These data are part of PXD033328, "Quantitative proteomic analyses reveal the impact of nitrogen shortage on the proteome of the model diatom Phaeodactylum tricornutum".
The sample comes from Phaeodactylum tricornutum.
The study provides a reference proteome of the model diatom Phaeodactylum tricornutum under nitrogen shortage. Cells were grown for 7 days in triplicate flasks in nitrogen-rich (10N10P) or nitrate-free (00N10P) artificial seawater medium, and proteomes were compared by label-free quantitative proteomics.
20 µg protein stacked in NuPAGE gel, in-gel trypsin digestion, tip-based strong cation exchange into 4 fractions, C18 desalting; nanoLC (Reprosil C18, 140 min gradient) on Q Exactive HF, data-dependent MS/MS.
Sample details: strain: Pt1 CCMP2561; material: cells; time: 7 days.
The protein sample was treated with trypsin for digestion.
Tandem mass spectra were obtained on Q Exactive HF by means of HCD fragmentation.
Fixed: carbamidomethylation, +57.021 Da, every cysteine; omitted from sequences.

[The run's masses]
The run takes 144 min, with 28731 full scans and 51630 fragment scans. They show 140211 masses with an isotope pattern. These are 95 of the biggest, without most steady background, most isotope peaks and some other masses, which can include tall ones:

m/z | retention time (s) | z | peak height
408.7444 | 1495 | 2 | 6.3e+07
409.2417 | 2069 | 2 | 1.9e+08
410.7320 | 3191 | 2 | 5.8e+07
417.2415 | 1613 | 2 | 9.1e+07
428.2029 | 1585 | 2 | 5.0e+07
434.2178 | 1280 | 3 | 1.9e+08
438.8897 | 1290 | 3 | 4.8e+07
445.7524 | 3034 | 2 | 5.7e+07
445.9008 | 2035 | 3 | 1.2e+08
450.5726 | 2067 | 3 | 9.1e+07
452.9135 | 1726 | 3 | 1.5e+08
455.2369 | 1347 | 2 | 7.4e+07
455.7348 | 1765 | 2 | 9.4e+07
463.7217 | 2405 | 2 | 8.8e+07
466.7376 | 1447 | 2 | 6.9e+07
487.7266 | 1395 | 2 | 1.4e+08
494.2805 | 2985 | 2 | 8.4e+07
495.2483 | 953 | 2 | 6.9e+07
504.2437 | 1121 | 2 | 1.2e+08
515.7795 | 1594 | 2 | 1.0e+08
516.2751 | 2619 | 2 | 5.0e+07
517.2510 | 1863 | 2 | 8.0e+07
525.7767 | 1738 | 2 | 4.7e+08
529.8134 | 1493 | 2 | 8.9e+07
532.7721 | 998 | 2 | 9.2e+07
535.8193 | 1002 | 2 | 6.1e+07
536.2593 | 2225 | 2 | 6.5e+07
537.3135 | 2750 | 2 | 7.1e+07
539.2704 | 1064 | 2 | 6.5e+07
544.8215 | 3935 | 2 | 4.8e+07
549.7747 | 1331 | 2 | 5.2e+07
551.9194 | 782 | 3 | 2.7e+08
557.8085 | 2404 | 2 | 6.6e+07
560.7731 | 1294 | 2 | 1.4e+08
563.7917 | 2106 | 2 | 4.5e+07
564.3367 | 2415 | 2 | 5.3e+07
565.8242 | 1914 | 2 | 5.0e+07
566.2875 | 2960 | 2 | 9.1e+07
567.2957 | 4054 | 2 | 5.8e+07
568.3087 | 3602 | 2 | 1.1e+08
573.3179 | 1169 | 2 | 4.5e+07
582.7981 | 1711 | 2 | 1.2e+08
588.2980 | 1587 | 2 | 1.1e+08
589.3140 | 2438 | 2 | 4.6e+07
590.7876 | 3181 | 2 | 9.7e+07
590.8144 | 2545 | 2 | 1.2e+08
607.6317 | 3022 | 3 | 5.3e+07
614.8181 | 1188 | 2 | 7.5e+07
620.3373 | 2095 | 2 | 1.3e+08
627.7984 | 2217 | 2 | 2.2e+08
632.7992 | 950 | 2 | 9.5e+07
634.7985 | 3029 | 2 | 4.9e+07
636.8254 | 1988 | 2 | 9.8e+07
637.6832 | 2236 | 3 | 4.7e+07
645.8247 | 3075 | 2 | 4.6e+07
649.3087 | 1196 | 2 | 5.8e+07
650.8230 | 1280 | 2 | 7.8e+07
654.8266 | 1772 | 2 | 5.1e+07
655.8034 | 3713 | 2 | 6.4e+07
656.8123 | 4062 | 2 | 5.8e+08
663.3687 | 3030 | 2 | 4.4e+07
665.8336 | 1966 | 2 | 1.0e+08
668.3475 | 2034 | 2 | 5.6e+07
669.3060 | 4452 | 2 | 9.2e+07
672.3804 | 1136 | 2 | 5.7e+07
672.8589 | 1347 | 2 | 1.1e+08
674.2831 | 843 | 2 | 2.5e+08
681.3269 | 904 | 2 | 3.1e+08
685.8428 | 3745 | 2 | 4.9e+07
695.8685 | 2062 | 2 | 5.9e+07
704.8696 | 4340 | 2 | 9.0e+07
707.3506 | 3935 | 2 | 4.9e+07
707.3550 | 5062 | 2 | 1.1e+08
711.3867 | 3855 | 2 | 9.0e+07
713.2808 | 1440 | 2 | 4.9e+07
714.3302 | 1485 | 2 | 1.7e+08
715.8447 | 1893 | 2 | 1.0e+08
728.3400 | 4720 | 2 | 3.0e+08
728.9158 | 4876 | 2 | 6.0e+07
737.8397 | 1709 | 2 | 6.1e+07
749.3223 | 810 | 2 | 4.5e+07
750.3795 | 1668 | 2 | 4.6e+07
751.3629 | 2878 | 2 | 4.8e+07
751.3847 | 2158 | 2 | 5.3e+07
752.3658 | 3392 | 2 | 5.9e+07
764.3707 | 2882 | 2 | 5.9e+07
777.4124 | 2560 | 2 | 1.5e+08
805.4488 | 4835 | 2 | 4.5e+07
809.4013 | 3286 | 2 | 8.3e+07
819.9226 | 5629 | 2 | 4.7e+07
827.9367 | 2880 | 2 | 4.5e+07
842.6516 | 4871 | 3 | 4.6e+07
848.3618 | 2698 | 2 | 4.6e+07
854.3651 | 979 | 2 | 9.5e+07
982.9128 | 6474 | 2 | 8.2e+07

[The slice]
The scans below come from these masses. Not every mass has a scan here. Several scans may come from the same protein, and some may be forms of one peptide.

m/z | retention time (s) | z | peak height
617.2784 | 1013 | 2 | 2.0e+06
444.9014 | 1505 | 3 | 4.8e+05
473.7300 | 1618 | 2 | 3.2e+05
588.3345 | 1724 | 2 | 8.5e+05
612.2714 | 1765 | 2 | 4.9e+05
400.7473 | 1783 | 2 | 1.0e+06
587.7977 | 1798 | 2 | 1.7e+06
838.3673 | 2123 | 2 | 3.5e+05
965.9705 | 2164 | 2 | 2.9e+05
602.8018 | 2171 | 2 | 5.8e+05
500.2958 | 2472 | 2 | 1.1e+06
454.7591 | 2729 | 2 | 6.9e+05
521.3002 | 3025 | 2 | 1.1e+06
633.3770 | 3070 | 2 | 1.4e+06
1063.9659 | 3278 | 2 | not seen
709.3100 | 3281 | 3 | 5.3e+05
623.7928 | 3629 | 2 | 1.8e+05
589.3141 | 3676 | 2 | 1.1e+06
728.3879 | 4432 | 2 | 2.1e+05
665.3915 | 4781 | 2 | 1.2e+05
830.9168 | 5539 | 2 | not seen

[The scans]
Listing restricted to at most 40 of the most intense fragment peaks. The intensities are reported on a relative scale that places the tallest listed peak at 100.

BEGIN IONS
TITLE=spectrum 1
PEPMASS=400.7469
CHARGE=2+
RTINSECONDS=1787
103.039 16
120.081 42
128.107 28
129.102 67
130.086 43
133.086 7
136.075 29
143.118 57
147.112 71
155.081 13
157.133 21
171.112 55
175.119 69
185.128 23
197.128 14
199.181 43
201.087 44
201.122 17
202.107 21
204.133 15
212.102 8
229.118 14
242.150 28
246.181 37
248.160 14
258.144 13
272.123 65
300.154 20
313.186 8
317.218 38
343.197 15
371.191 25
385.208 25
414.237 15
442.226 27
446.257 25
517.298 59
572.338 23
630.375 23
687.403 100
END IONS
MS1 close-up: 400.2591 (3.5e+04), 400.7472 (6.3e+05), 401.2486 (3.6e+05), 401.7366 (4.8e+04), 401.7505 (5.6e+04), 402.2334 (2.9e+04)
Peptide: LGLAEAVK
Estimated probability: 0.99
Source protein: Uncharacterized protein (PTTT1_LOCUS39335, A0A8J9X6U3)
Annotated peaks: 129.102 is y_1-H2O | 130.086 is y_1-NH3 | 143.118 is a_2 | 147.112 is y_1 | 171.112 is b_2 | 242.150 is int(GLA) | 246.181 is y_2 | 272.123 is int(AEA) | 300.154 is int(EAV) | 317.218 is y_3 | 371.191 is int(GLAE) | 385.208 is int(LAEA) | 446.257 is y_4 | 517.298 is y_5 | 630.375 is y_6 | 687.403 is y_7

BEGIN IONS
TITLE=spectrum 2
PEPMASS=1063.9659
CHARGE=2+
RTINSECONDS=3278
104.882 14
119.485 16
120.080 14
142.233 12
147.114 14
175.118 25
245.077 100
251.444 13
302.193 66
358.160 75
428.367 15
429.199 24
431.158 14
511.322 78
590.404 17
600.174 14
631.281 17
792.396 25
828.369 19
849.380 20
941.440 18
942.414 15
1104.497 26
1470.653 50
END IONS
Peptide: DELAYPADM[+15.9949]YLEGSDQHR as its M+1 isotope
Estimated probability: 0.90
Source protein: isoleucine--tRNA ligase (PHATRDRAFT_17198, B7FRF4)
Annotated peaks: 175.118 is y_1 | 245.077 is b_2 | 358.160 is b_3 | 429.199 is b_4 | 431.158 is int(PADM[+15.9949]) | 828.369 is y_7 | 849.380 is y_14^2+ | 941.440 is y_8 | 1104.497 is y_9 | 1470.653 is y_13-CH4SO

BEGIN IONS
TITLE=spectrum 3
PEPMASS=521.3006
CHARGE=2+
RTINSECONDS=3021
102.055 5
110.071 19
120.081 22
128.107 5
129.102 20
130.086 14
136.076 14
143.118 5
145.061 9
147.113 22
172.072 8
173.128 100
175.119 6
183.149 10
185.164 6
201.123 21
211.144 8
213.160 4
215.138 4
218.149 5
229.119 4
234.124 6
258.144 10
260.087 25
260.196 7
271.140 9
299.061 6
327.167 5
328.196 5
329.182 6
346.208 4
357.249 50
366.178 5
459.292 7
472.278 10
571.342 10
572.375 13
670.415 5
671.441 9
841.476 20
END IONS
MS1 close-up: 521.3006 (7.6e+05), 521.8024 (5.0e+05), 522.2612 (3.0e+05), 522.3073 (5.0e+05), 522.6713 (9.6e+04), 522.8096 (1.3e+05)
Peptide: SLGNVVDPLK
Estimated probability: 0.99
Source protein: isoleucine--tRNA ligase (PHATRDRAFT_17198, B7FRF4)
Annotated peaks: 129.102 is y_1-H2O | 130.086 is y_1-NH3 | 147.113 is y_1 | 172.072 is int(GN) | 173.128 is a_2 | 183.149 is int(PL-CO) | 201.123 is b_2 | 211.144 is int(PL) | 258.144 is b_3 | 260.196 is y_2 | 271.140 is int(GNV) | 357.249 is y_3 | 472.278 is y_4 | 571.342 is y_5 | 670.415 is y_6 | 841.476 is y_8

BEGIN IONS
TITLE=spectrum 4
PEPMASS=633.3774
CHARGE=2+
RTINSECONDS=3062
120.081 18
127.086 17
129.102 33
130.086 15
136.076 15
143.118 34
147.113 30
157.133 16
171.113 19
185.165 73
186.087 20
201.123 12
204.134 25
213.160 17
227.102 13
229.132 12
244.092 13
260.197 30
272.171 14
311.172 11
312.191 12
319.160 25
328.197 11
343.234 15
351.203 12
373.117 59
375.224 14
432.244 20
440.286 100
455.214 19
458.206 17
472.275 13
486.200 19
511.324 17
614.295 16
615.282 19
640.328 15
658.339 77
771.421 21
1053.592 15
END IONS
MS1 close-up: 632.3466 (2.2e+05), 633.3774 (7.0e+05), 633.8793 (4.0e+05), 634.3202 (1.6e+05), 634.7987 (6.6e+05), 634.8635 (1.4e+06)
Peptide: LVGDASLVAPPVK
Estimated probability: 0.90
Source protein: isoleucine--tRNA ligase (PHATRDRAFT_17198, B7FRF4)
Annotated peaks: 129.102 is y_1-H2O | 130.086 is y_1-NH3 | 147.113 is y_1 | 185.165 is a_2 | 213.160 is b_2 | 244.092 is int(GDA) | 343.234 is y_3 | 440.286 is y_4 | 511.324 is y_5 | 1053.592 is y_11

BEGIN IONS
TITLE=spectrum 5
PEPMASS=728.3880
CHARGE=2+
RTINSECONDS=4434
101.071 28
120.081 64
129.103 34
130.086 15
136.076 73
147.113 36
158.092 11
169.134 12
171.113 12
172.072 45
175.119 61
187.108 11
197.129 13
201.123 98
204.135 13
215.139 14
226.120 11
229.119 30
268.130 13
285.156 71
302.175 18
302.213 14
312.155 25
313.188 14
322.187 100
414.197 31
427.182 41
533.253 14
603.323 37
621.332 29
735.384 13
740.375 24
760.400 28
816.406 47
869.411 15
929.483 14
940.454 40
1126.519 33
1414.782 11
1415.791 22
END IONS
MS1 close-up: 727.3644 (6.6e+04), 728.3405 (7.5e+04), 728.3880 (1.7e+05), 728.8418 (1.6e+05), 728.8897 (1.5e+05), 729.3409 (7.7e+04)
Peptide: NGLEILSPVDDVGK
Estimated probability: 0.99
Source protein: isoleucine--tRNA ligase (PHATRDRAFT_17198, B7FRF4)
Annotated peaks: 129.103 is y_1-H2O | 130.086 is y_1-NH3 | 147.113 is y_1 | 172.072 is b_2 | 187.108 is y_2-NH3 | 204.135 is y_2 | 268.130 is b_3-NH3 | 285.156 is b_3 | 312.155 is int(PVD) | 414.197 is b_4 | 427.182 is int(PVDD) | 533.253 is y_5 | 816.406 is y_8 | 929.483 is y_9
Probable second peptide in the scan: DLTGEAEFVGDFR/2 at m/z 728.34, with 175.119 is y_1 | 229.119 is b_2 | 322.187 is y_2 | 740.375 is y_6 | 869.411 is y_7 | 940.454 is y_8 | 1126.519 is y_10

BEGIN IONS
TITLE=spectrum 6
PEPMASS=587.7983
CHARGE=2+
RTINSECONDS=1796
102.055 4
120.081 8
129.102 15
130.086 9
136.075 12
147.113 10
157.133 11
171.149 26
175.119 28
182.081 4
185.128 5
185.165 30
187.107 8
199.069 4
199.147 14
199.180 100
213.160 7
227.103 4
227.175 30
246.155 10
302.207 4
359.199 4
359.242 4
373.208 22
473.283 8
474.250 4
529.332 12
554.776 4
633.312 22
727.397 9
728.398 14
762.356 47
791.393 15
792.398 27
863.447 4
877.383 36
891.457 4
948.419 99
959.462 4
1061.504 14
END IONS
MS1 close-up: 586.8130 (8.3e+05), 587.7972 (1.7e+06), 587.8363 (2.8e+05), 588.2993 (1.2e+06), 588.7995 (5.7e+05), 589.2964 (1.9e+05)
Peptide: LLADECNLAR
Estimated probability: 0.99
Source protein: Uncharacterized protein (PTTT1_LOCUS39335, A0A8J9X6U3)
Annotated peaks: 102.055 is Imm-E | 157.133 is int(LA-CO) | 175.119 is y_1 | 185.128 is int(LA) | 199.180 is a_2 | 227.175 is b_2 | 246.155 is y_2 | 359.242 is y_3 | 473.283 is y_4 | 633.312 is y_5 | 762.356 is y_6 | 877.383 is y_7 | 948.419 is y_8 | 1061.504 is y_9

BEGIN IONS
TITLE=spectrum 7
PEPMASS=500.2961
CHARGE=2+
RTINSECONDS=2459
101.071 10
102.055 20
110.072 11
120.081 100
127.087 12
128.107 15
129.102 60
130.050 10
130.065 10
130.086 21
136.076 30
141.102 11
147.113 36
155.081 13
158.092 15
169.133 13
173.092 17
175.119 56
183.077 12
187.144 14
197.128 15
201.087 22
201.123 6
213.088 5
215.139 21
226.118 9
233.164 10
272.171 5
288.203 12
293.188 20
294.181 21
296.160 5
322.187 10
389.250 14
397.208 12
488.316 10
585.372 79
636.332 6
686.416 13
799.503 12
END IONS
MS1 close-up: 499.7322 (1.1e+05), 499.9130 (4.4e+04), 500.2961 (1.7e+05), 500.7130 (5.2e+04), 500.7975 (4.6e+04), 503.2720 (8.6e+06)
Peptide: EALTPVTLR
Estimated probability: 0.99
Source protein: isoleucine--tRNA ligase (PHATRDRAFT_17198, B7FRF4)
Annotated peaks: 102.055 is a_1 | 158.092 is y_1-NH3 | 169.133 is int(PV-CO) | 173.092 is a_2 | 175.119 is y_1 | 183.077 is b_2-H2O | 187.144 is int(LT-CO) | 197.128 is int(PV) | 201.087 is b_2 | 201.123 is int(VT) | 215.139 is int(LT) | 288.203 is y_2 | 293.188 is y_5^2+ | 296.160 is b_3-H2O | 389.250 is y_3 | 397.208 is b_4-H2O | 488.316 is y_4 | 585.372 is y_5 | 686.416 is y_6 | 799.503 is y_7

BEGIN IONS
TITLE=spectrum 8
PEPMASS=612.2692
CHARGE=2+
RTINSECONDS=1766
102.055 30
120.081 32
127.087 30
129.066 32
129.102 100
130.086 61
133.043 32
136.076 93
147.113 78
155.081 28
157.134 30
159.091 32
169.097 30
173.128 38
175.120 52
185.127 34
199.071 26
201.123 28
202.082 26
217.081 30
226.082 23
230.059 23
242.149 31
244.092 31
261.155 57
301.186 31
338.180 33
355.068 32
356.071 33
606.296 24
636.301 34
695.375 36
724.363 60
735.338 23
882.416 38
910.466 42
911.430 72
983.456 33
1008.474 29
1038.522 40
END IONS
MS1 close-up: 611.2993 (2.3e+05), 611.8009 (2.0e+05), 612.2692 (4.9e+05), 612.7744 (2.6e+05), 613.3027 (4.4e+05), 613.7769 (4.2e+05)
Peptide: CNEAISSWEK
Estimated probability: 0.60
Source protein: isoleucine--tRNA ligase (PHATRDRAFT_17198, B7FRF4), if the peptide is right
Annotated peaks: 102.055 is Imm-E | 129.102 is y_1-H2O | 130.086 is y_1-NH3 | 133.043 is a_1 | 147.113 is y_1 | 159.091 is Imm-W | 636.301 is y_5

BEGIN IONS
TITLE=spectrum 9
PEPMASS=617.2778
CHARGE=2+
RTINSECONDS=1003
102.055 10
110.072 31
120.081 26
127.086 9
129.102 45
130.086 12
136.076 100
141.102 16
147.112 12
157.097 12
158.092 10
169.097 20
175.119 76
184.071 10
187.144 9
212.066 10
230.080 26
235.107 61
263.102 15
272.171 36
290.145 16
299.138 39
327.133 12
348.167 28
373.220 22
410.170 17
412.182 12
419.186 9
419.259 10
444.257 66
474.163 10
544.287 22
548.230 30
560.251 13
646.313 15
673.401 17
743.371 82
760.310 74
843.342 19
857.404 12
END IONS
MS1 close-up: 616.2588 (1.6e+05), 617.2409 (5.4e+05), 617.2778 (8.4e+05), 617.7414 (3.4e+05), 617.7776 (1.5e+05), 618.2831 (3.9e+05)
Peptide: DFNNPSDAPTR
Estimated probability: 0.99
Source protein: Uncharacterized protein (PTTT1_LOCUS39335, A0A8J9X6U3)
Annotated peaks: 120.081 is Imm-F | 158.092 is y_1-NH3 | 175.119 is y_1 | 235.107 is a_2 | 263.102 is b_2 | 373.220 is y_3 | 444.257 is y_4 | 474.163 is b_4-NH3 | 646.313 is y_6 | 743.371 is y_7 | 843.342 is b_8-H2O | 857.404 is y_8

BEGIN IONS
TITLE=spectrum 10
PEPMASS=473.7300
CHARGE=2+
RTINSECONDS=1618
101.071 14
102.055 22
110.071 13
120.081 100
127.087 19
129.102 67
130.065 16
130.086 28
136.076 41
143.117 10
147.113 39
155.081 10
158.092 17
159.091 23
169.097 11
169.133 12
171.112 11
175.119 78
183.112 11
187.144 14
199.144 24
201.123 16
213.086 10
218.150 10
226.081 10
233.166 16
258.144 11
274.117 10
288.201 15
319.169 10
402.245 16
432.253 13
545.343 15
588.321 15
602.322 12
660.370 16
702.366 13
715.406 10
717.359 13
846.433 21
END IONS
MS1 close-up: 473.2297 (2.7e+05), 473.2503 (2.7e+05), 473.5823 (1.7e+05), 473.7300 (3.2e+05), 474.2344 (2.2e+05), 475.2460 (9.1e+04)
Peptide: QDNWNLR as its M+1 isotope
Estimated probability: 0.99
Source protein: Uncharacterized protein (PTTT1_LOCUS39335, A0A8J9X6U3)
Annotated peaks: 101.071 is a_1 | 158.092 is y_1-NH3 | 159.091 is Imm-W | 175.119 is y_1 | 226.081 is b_2-H2O | 288.201 is y_2 | 402.245 is y_3 | 588.321 is y_4 | 702.366 is y_5

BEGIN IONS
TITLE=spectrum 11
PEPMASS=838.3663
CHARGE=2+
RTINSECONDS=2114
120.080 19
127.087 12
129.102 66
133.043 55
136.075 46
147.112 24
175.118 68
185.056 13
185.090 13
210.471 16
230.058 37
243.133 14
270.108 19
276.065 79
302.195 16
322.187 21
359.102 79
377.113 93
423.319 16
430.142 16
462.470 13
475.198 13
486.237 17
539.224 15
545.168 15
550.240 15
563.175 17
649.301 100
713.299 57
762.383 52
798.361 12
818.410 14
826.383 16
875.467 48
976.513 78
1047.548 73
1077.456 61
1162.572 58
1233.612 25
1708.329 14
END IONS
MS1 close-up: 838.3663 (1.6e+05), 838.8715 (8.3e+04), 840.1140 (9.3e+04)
Peptide: CDTADATLIYNNM[+15.9949]R as its M+2 isotope
Estimated probability: 0.99
Source protein: Uncharacterized protein (PTTT1_LOCUS39335, A0A8J9X6U3)
Annotated peaks: 133.043 is a_1 | 136.075 is Imm-Y | 175.118 is y_1 | 276.065 is b_2 | 359.102 is b_3-H2O | 377.113 is b_3 | 430.142 is b_4-H2O | 486.237 is y_4-CH4SO | 545.168 is b_5-H2O | 550.240 is y_4 | 563.175 is b_5 | 649.301 is y_11^2+ | 713.299 is y_5 | 762.383 is y_6-CH4SO | 826.383 is y_6 | 875.467 is y_7-CH4SO | 976.513 is y_8-CH4SO | 1047.548 is y_9-CH4SO | 1233.612 is y_11-CH4SO

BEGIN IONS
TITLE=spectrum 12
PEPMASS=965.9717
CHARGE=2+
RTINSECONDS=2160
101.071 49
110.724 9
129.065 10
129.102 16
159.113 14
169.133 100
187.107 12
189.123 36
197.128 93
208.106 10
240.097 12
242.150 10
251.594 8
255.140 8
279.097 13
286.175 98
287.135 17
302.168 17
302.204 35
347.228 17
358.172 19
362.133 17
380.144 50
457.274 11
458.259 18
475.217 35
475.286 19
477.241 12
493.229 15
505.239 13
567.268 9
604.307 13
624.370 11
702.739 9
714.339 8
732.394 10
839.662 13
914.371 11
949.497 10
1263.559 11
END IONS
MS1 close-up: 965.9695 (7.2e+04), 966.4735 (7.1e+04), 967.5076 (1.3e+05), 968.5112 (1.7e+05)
Peptide: TGQAFVKPEETEAEQPVA
Estimated probability: 0.90
Source protein: isoleucine--tRNA ligase (PHATRDRAFT_17198, B7FRF4)
Annotated peaks: 101.071 is Imm-Q | 189.123 is y_2 | 286.175 is y_3 | 287.135 is b_3 | 358.172 is b_4 | 477.241 is a_5 | 505.239 is b_5 | 604.307 is b_6

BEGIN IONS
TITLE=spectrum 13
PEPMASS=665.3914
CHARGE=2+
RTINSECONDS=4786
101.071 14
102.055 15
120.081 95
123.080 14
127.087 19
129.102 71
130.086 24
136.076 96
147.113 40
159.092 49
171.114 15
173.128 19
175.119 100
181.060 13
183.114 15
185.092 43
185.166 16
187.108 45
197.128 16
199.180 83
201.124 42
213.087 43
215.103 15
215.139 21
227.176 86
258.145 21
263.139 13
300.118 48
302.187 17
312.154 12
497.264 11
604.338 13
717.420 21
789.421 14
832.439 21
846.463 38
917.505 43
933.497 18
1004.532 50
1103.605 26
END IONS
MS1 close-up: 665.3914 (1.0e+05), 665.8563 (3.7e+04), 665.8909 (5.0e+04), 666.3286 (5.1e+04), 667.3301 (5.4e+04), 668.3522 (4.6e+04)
Peptide: LLVATDLASSLAR
Estimated probability: 0.99
Source protein: isoleucine--tRNA ligase (PHATRDRAFT_17198, B7FRF4)
Annotated peaks: 175.119 is y_1 | 199.180 is a_2 | 227.176 is b_2 | 604.338 is y_6 | 717.420 is y_7 | 832.439 is y_8 | 933.497 is y_9 | 1004.532 is y_10 | 1103.605 is y_11

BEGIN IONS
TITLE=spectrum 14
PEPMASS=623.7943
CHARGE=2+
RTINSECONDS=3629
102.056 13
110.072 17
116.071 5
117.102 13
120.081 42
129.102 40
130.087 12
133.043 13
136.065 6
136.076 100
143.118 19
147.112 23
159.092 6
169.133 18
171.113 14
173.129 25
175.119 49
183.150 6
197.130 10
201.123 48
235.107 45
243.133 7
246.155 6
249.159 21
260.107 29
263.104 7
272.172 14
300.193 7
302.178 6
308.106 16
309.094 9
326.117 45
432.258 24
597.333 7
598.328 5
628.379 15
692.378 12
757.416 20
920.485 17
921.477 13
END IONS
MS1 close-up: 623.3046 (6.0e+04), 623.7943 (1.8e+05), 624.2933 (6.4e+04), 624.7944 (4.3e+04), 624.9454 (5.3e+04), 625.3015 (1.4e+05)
Peptide: DFYEM[+15.9949]LGVTR
Estimated probability: 0.40
Source protein: J domain-containing protein (PTTT1_LOCUS38575, A0A8J9SD23), if the peptide is right
Annotated peaks: 102.056 is Imm-E | 120.081 is Imm-F | 136.076 is Imm-Y | 175.119 is y_1 | 235.107 is a_2 | 263.104 is b_2 | 432.258 is y_4 | 628.379 is y_6-CH4SO | 692.378 is y_6 | 757.416 is y_7-CH4SO | 920.485 is y_8-CH4SO

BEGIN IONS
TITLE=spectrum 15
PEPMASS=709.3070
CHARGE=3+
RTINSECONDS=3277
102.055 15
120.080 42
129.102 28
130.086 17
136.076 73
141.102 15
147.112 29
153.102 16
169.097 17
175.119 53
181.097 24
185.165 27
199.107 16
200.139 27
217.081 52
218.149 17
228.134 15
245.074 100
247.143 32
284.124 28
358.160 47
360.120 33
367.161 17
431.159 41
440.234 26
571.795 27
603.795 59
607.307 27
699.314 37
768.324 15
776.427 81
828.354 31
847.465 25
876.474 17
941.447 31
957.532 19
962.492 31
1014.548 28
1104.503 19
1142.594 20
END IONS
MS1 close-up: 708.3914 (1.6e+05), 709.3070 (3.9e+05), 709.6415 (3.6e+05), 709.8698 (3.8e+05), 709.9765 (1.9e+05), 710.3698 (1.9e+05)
Peptide: DELAYPADM[+15.9949]YLEGSDQHR
Estimated probability: 0.90
Source protein: isoleucine--tRNA ligase (PHATRDRAFT_17198, B7FRF4)
Annotated peaks: 102.055 is Imm-E | 136.076 is Imm-Y | 175.119 is y_1 | 217.081 is a_2 | 245.074 is b_2 | 284.124 is int(PAD) | 358.160 is b_3 | 431.159 is int(PADM[+15.9949]) | 440.234 is y_3 | 699.314 is y_6 | 828.354 is y_7 | 941.447 is y_8 | 1104.503 is y_9

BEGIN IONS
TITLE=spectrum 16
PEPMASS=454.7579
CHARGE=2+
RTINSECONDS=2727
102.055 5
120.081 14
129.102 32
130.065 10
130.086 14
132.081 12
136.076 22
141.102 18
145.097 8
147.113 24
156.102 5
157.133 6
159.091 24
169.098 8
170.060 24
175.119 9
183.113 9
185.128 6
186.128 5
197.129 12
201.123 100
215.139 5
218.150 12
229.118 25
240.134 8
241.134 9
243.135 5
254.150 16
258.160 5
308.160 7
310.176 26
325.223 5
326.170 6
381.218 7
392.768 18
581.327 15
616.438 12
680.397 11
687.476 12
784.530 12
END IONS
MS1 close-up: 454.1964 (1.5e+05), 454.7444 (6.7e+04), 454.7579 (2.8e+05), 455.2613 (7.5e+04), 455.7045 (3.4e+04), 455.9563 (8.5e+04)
Peptide: DLVGTIYK
Estimated probability: 0.75
Source protein: isoleucine--tRNA ligase (PHATRDRAFT_17198, B7FRF4), if the peptide is right
Annotated peaks: 129.102 is y_1-H2O | 130.086 is y_1-NH3 | 136.076 is Imm-Y | 147.113 is y_1 | 197.129 is int(TI-H2O) | 201.123 is a_2 | 215.139 is int(TI) | 229.118 is b_2 | 310.176 is y_2 | 581.327 is y_5 | 680.397 is y_6

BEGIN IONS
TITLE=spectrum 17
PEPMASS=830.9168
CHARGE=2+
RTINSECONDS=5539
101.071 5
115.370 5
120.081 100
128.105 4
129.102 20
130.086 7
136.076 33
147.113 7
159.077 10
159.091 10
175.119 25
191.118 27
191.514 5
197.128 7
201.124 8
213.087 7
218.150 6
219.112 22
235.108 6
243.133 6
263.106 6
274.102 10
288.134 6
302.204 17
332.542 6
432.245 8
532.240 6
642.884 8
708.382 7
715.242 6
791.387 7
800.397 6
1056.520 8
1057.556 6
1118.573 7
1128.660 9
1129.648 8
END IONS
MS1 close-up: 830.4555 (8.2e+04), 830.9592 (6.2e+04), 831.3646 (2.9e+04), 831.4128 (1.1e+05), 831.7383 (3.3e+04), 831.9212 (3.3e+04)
Peptide: FASADLSNFYLDVAK
Estimated probability: 0.90
Source protein: isoleucine--tRNA ligase (PHATRDRAFT_17198, B7FRF4)
Annotated peaks: 120.081 is Imm-F | 129.102 is y_1-H2O | 130.086 is y_1-NH3 | 136.076 is Imm-Y | 147.113 is y_1 | 159.077 is int(AS) | 191.118 is a_2 | 201.124 is y_2-NH3 | 218.150 is y_2 | 219.112 is b_2 | 274.102 is int(SAD) | 288.134 is b_3-H2O | 432.245 is y_4 | 708.382 is y_6 | 1056.520 is y_9

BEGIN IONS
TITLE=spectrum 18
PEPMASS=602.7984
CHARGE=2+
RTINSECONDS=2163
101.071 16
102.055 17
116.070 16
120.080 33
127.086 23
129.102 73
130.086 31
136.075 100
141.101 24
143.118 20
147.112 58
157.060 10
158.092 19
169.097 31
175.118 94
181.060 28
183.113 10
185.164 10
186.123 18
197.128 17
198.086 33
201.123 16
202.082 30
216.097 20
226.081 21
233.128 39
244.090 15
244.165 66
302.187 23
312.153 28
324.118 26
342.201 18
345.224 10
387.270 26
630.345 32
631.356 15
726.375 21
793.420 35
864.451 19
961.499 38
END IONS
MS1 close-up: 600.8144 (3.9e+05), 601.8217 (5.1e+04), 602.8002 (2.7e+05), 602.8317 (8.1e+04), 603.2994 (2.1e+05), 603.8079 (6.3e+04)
Peptide: QDPAYGADVLR
Estimated probability: 0.99
Source protein: isoleucine--tRNA ligase (PHATRDRAFT_17198, B7FRF4)
Annotated peaks: 101.071 is a_1 | 136.075 is Imm-Y | 158.092 is y_1-NH3 | 175.118 is y_1 | 216.097 is a_2 | 226.081 is b_2-H2O | 244.090 is b_2 | 324.118 is b_3-NH3 | 387.270 is y_3 | 630.345 is y_6 | 793.420 is y_7 | 864.451 is y_8 | 961.499 is y_9

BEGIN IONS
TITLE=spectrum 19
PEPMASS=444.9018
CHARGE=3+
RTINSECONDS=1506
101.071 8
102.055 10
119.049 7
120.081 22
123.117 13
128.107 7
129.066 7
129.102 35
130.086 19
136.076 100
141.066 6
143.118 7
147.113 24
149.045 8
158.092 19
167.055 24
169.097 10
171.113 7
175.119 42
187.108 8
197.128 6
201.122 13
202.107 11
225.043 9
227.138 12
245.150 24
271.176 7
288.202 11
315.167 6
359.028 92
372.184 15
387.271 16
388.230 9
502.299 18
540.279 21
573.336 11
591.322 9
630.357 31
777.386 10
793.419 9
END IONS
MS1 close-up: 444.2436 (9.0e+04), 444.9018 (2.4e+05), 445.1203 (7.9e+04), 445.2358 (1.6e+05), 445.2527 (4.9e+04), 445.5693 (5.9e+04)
Compared with scan 18, this peptide measures about 128.10 Da heavier. Shared peaks include that scan's y_1, y_3, y_6 and y_7. Moved by the same mass: scan 18's b_2 to 372.184 (b_3 here).
Peptide: KQDPAYGADVLR
Estimated probability: 0.99
Source protein: isoleucine--tRNA ligase (PHATRDRAFT_17198, B7FRF4)
Annotated peaks: 101.071 is Imm-Q | 120.081 is b_2-H2O^2+ | 129.066 is int(GA) | 136.076 is Imm-Y | 158.092 is y_1-NH3 | 169.097 is int(PA) | 175.119 is y_1 | 271.176 is y_2-NH3 | 288.202 is y_2 | 372.184 is b_3 | 387.271 is y_3 | 502.299 is y_4 | 540.279 is b_5 | 573.336 is y_5 | 630.357 is y_6 | 793.419 is y_7

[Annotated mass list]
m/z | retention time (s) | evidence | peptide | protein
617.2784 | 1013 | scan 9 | DFNNPSDAPTR | Uncharacterized protein (A0A8J9X6U3)
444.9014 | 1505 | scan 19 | KQDPAYGADVLR | isoleucine--tRNA ligase (B7FRF4)
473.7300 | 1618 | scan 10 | QDNWNLR as its M+1 isotope | Uncharacterized protein (A0A8J9X6U3)
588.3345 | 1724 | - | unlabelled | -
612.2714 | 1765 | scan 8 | CNEAISSWEK (uncertain) | isoleucine--tRNA ligase (B7FRF4), if the peptide is right
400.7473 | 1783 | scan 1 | LGLAEAVK | Uncharacterized protein (A0A8J9X6U3)
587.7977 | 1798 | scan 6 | LLADECNLAR | Uncharacterized protein (A0A8J9X6U3)
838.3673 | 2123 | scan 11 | CDTADATLIYNNM[+15.9949]R as its M+2 isotope | Uncharacterized protein (A0A8J9X6U3)
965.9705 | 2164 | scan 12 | TGQAFVKPEETEAEQPVA | isoleucine--tRNA ligase (B7FRF4)
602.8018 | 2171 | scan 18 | QDPAYGADVLR | isoleucine--tRNA ligase (B7FRF4)
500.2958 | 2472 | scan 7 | EALTPVTLR | isoleucine--tRNA ligase (B7FRF4)
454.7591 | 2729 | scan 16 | DLVGTIYK (uncertain) | isoleucine--tRNA ligase (B7FRF4), if the peptide is right
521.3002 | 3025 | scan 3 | SLGNVVDPLK | isoleucine--tRNA ligase (B7FRF4)
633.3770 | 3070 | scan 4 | LVGDASLVAPPVK | isoleucine--tRNA ligase (B7FRF4)
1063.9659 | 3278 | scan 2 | DELAYPADM[+15.9949]YLEGSDQHR as its M+1 isotope | isoleucine--tRNA ligase (B7FRF4)
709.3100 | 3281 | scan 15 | DELAYPADM[+15.9949]YLEGSDQHR | isoleucine--tRNA ligase (B7FRF4)
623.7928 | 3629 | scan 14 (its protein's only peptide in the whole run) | DFYEM[+15.9949]LGVTR (only a guess) | J domain-containing protein (A0A8J9SD23), if the peptide is right (rests on one peptide)
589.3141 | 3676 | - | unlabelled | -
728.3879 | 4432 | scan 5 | NGLEILSPVDDVGK | isoleucine--tRNA ligase (B7FRF4)
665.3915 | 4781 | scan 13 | LLVATDLASSLAR | isoleucine--tRNA ligase (B7FRF4)
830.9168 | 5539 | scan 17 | FASADLSNFYLDVAK | isoleucine--tRNA ligase (B7FRF4)

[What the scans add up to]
- Scans 1, 6, 9, 10 and 11: 5 peptides of Uncharacterized protein (PTTT1_LOCUS39335, A0A8J9X6U3). These scans cover residues 48-54, 126-133, 244-253, 279-289 and 310-323 of its 446 residues.
- Scans 2, 3, 4, 5, 7, 12, 13, 15, 17, 18 and 19: 10 peptides of isoleucine--tRNA ligase (PHATRDRAFT_17198, B7FRF4). These scans cover residues 175-183, 331-343, 413-426, 616-633, 672-681, 690-701, 797-811, 933-945 and 1035-1052 of its 1052 residues. Scans 8 and 16 may belong here too.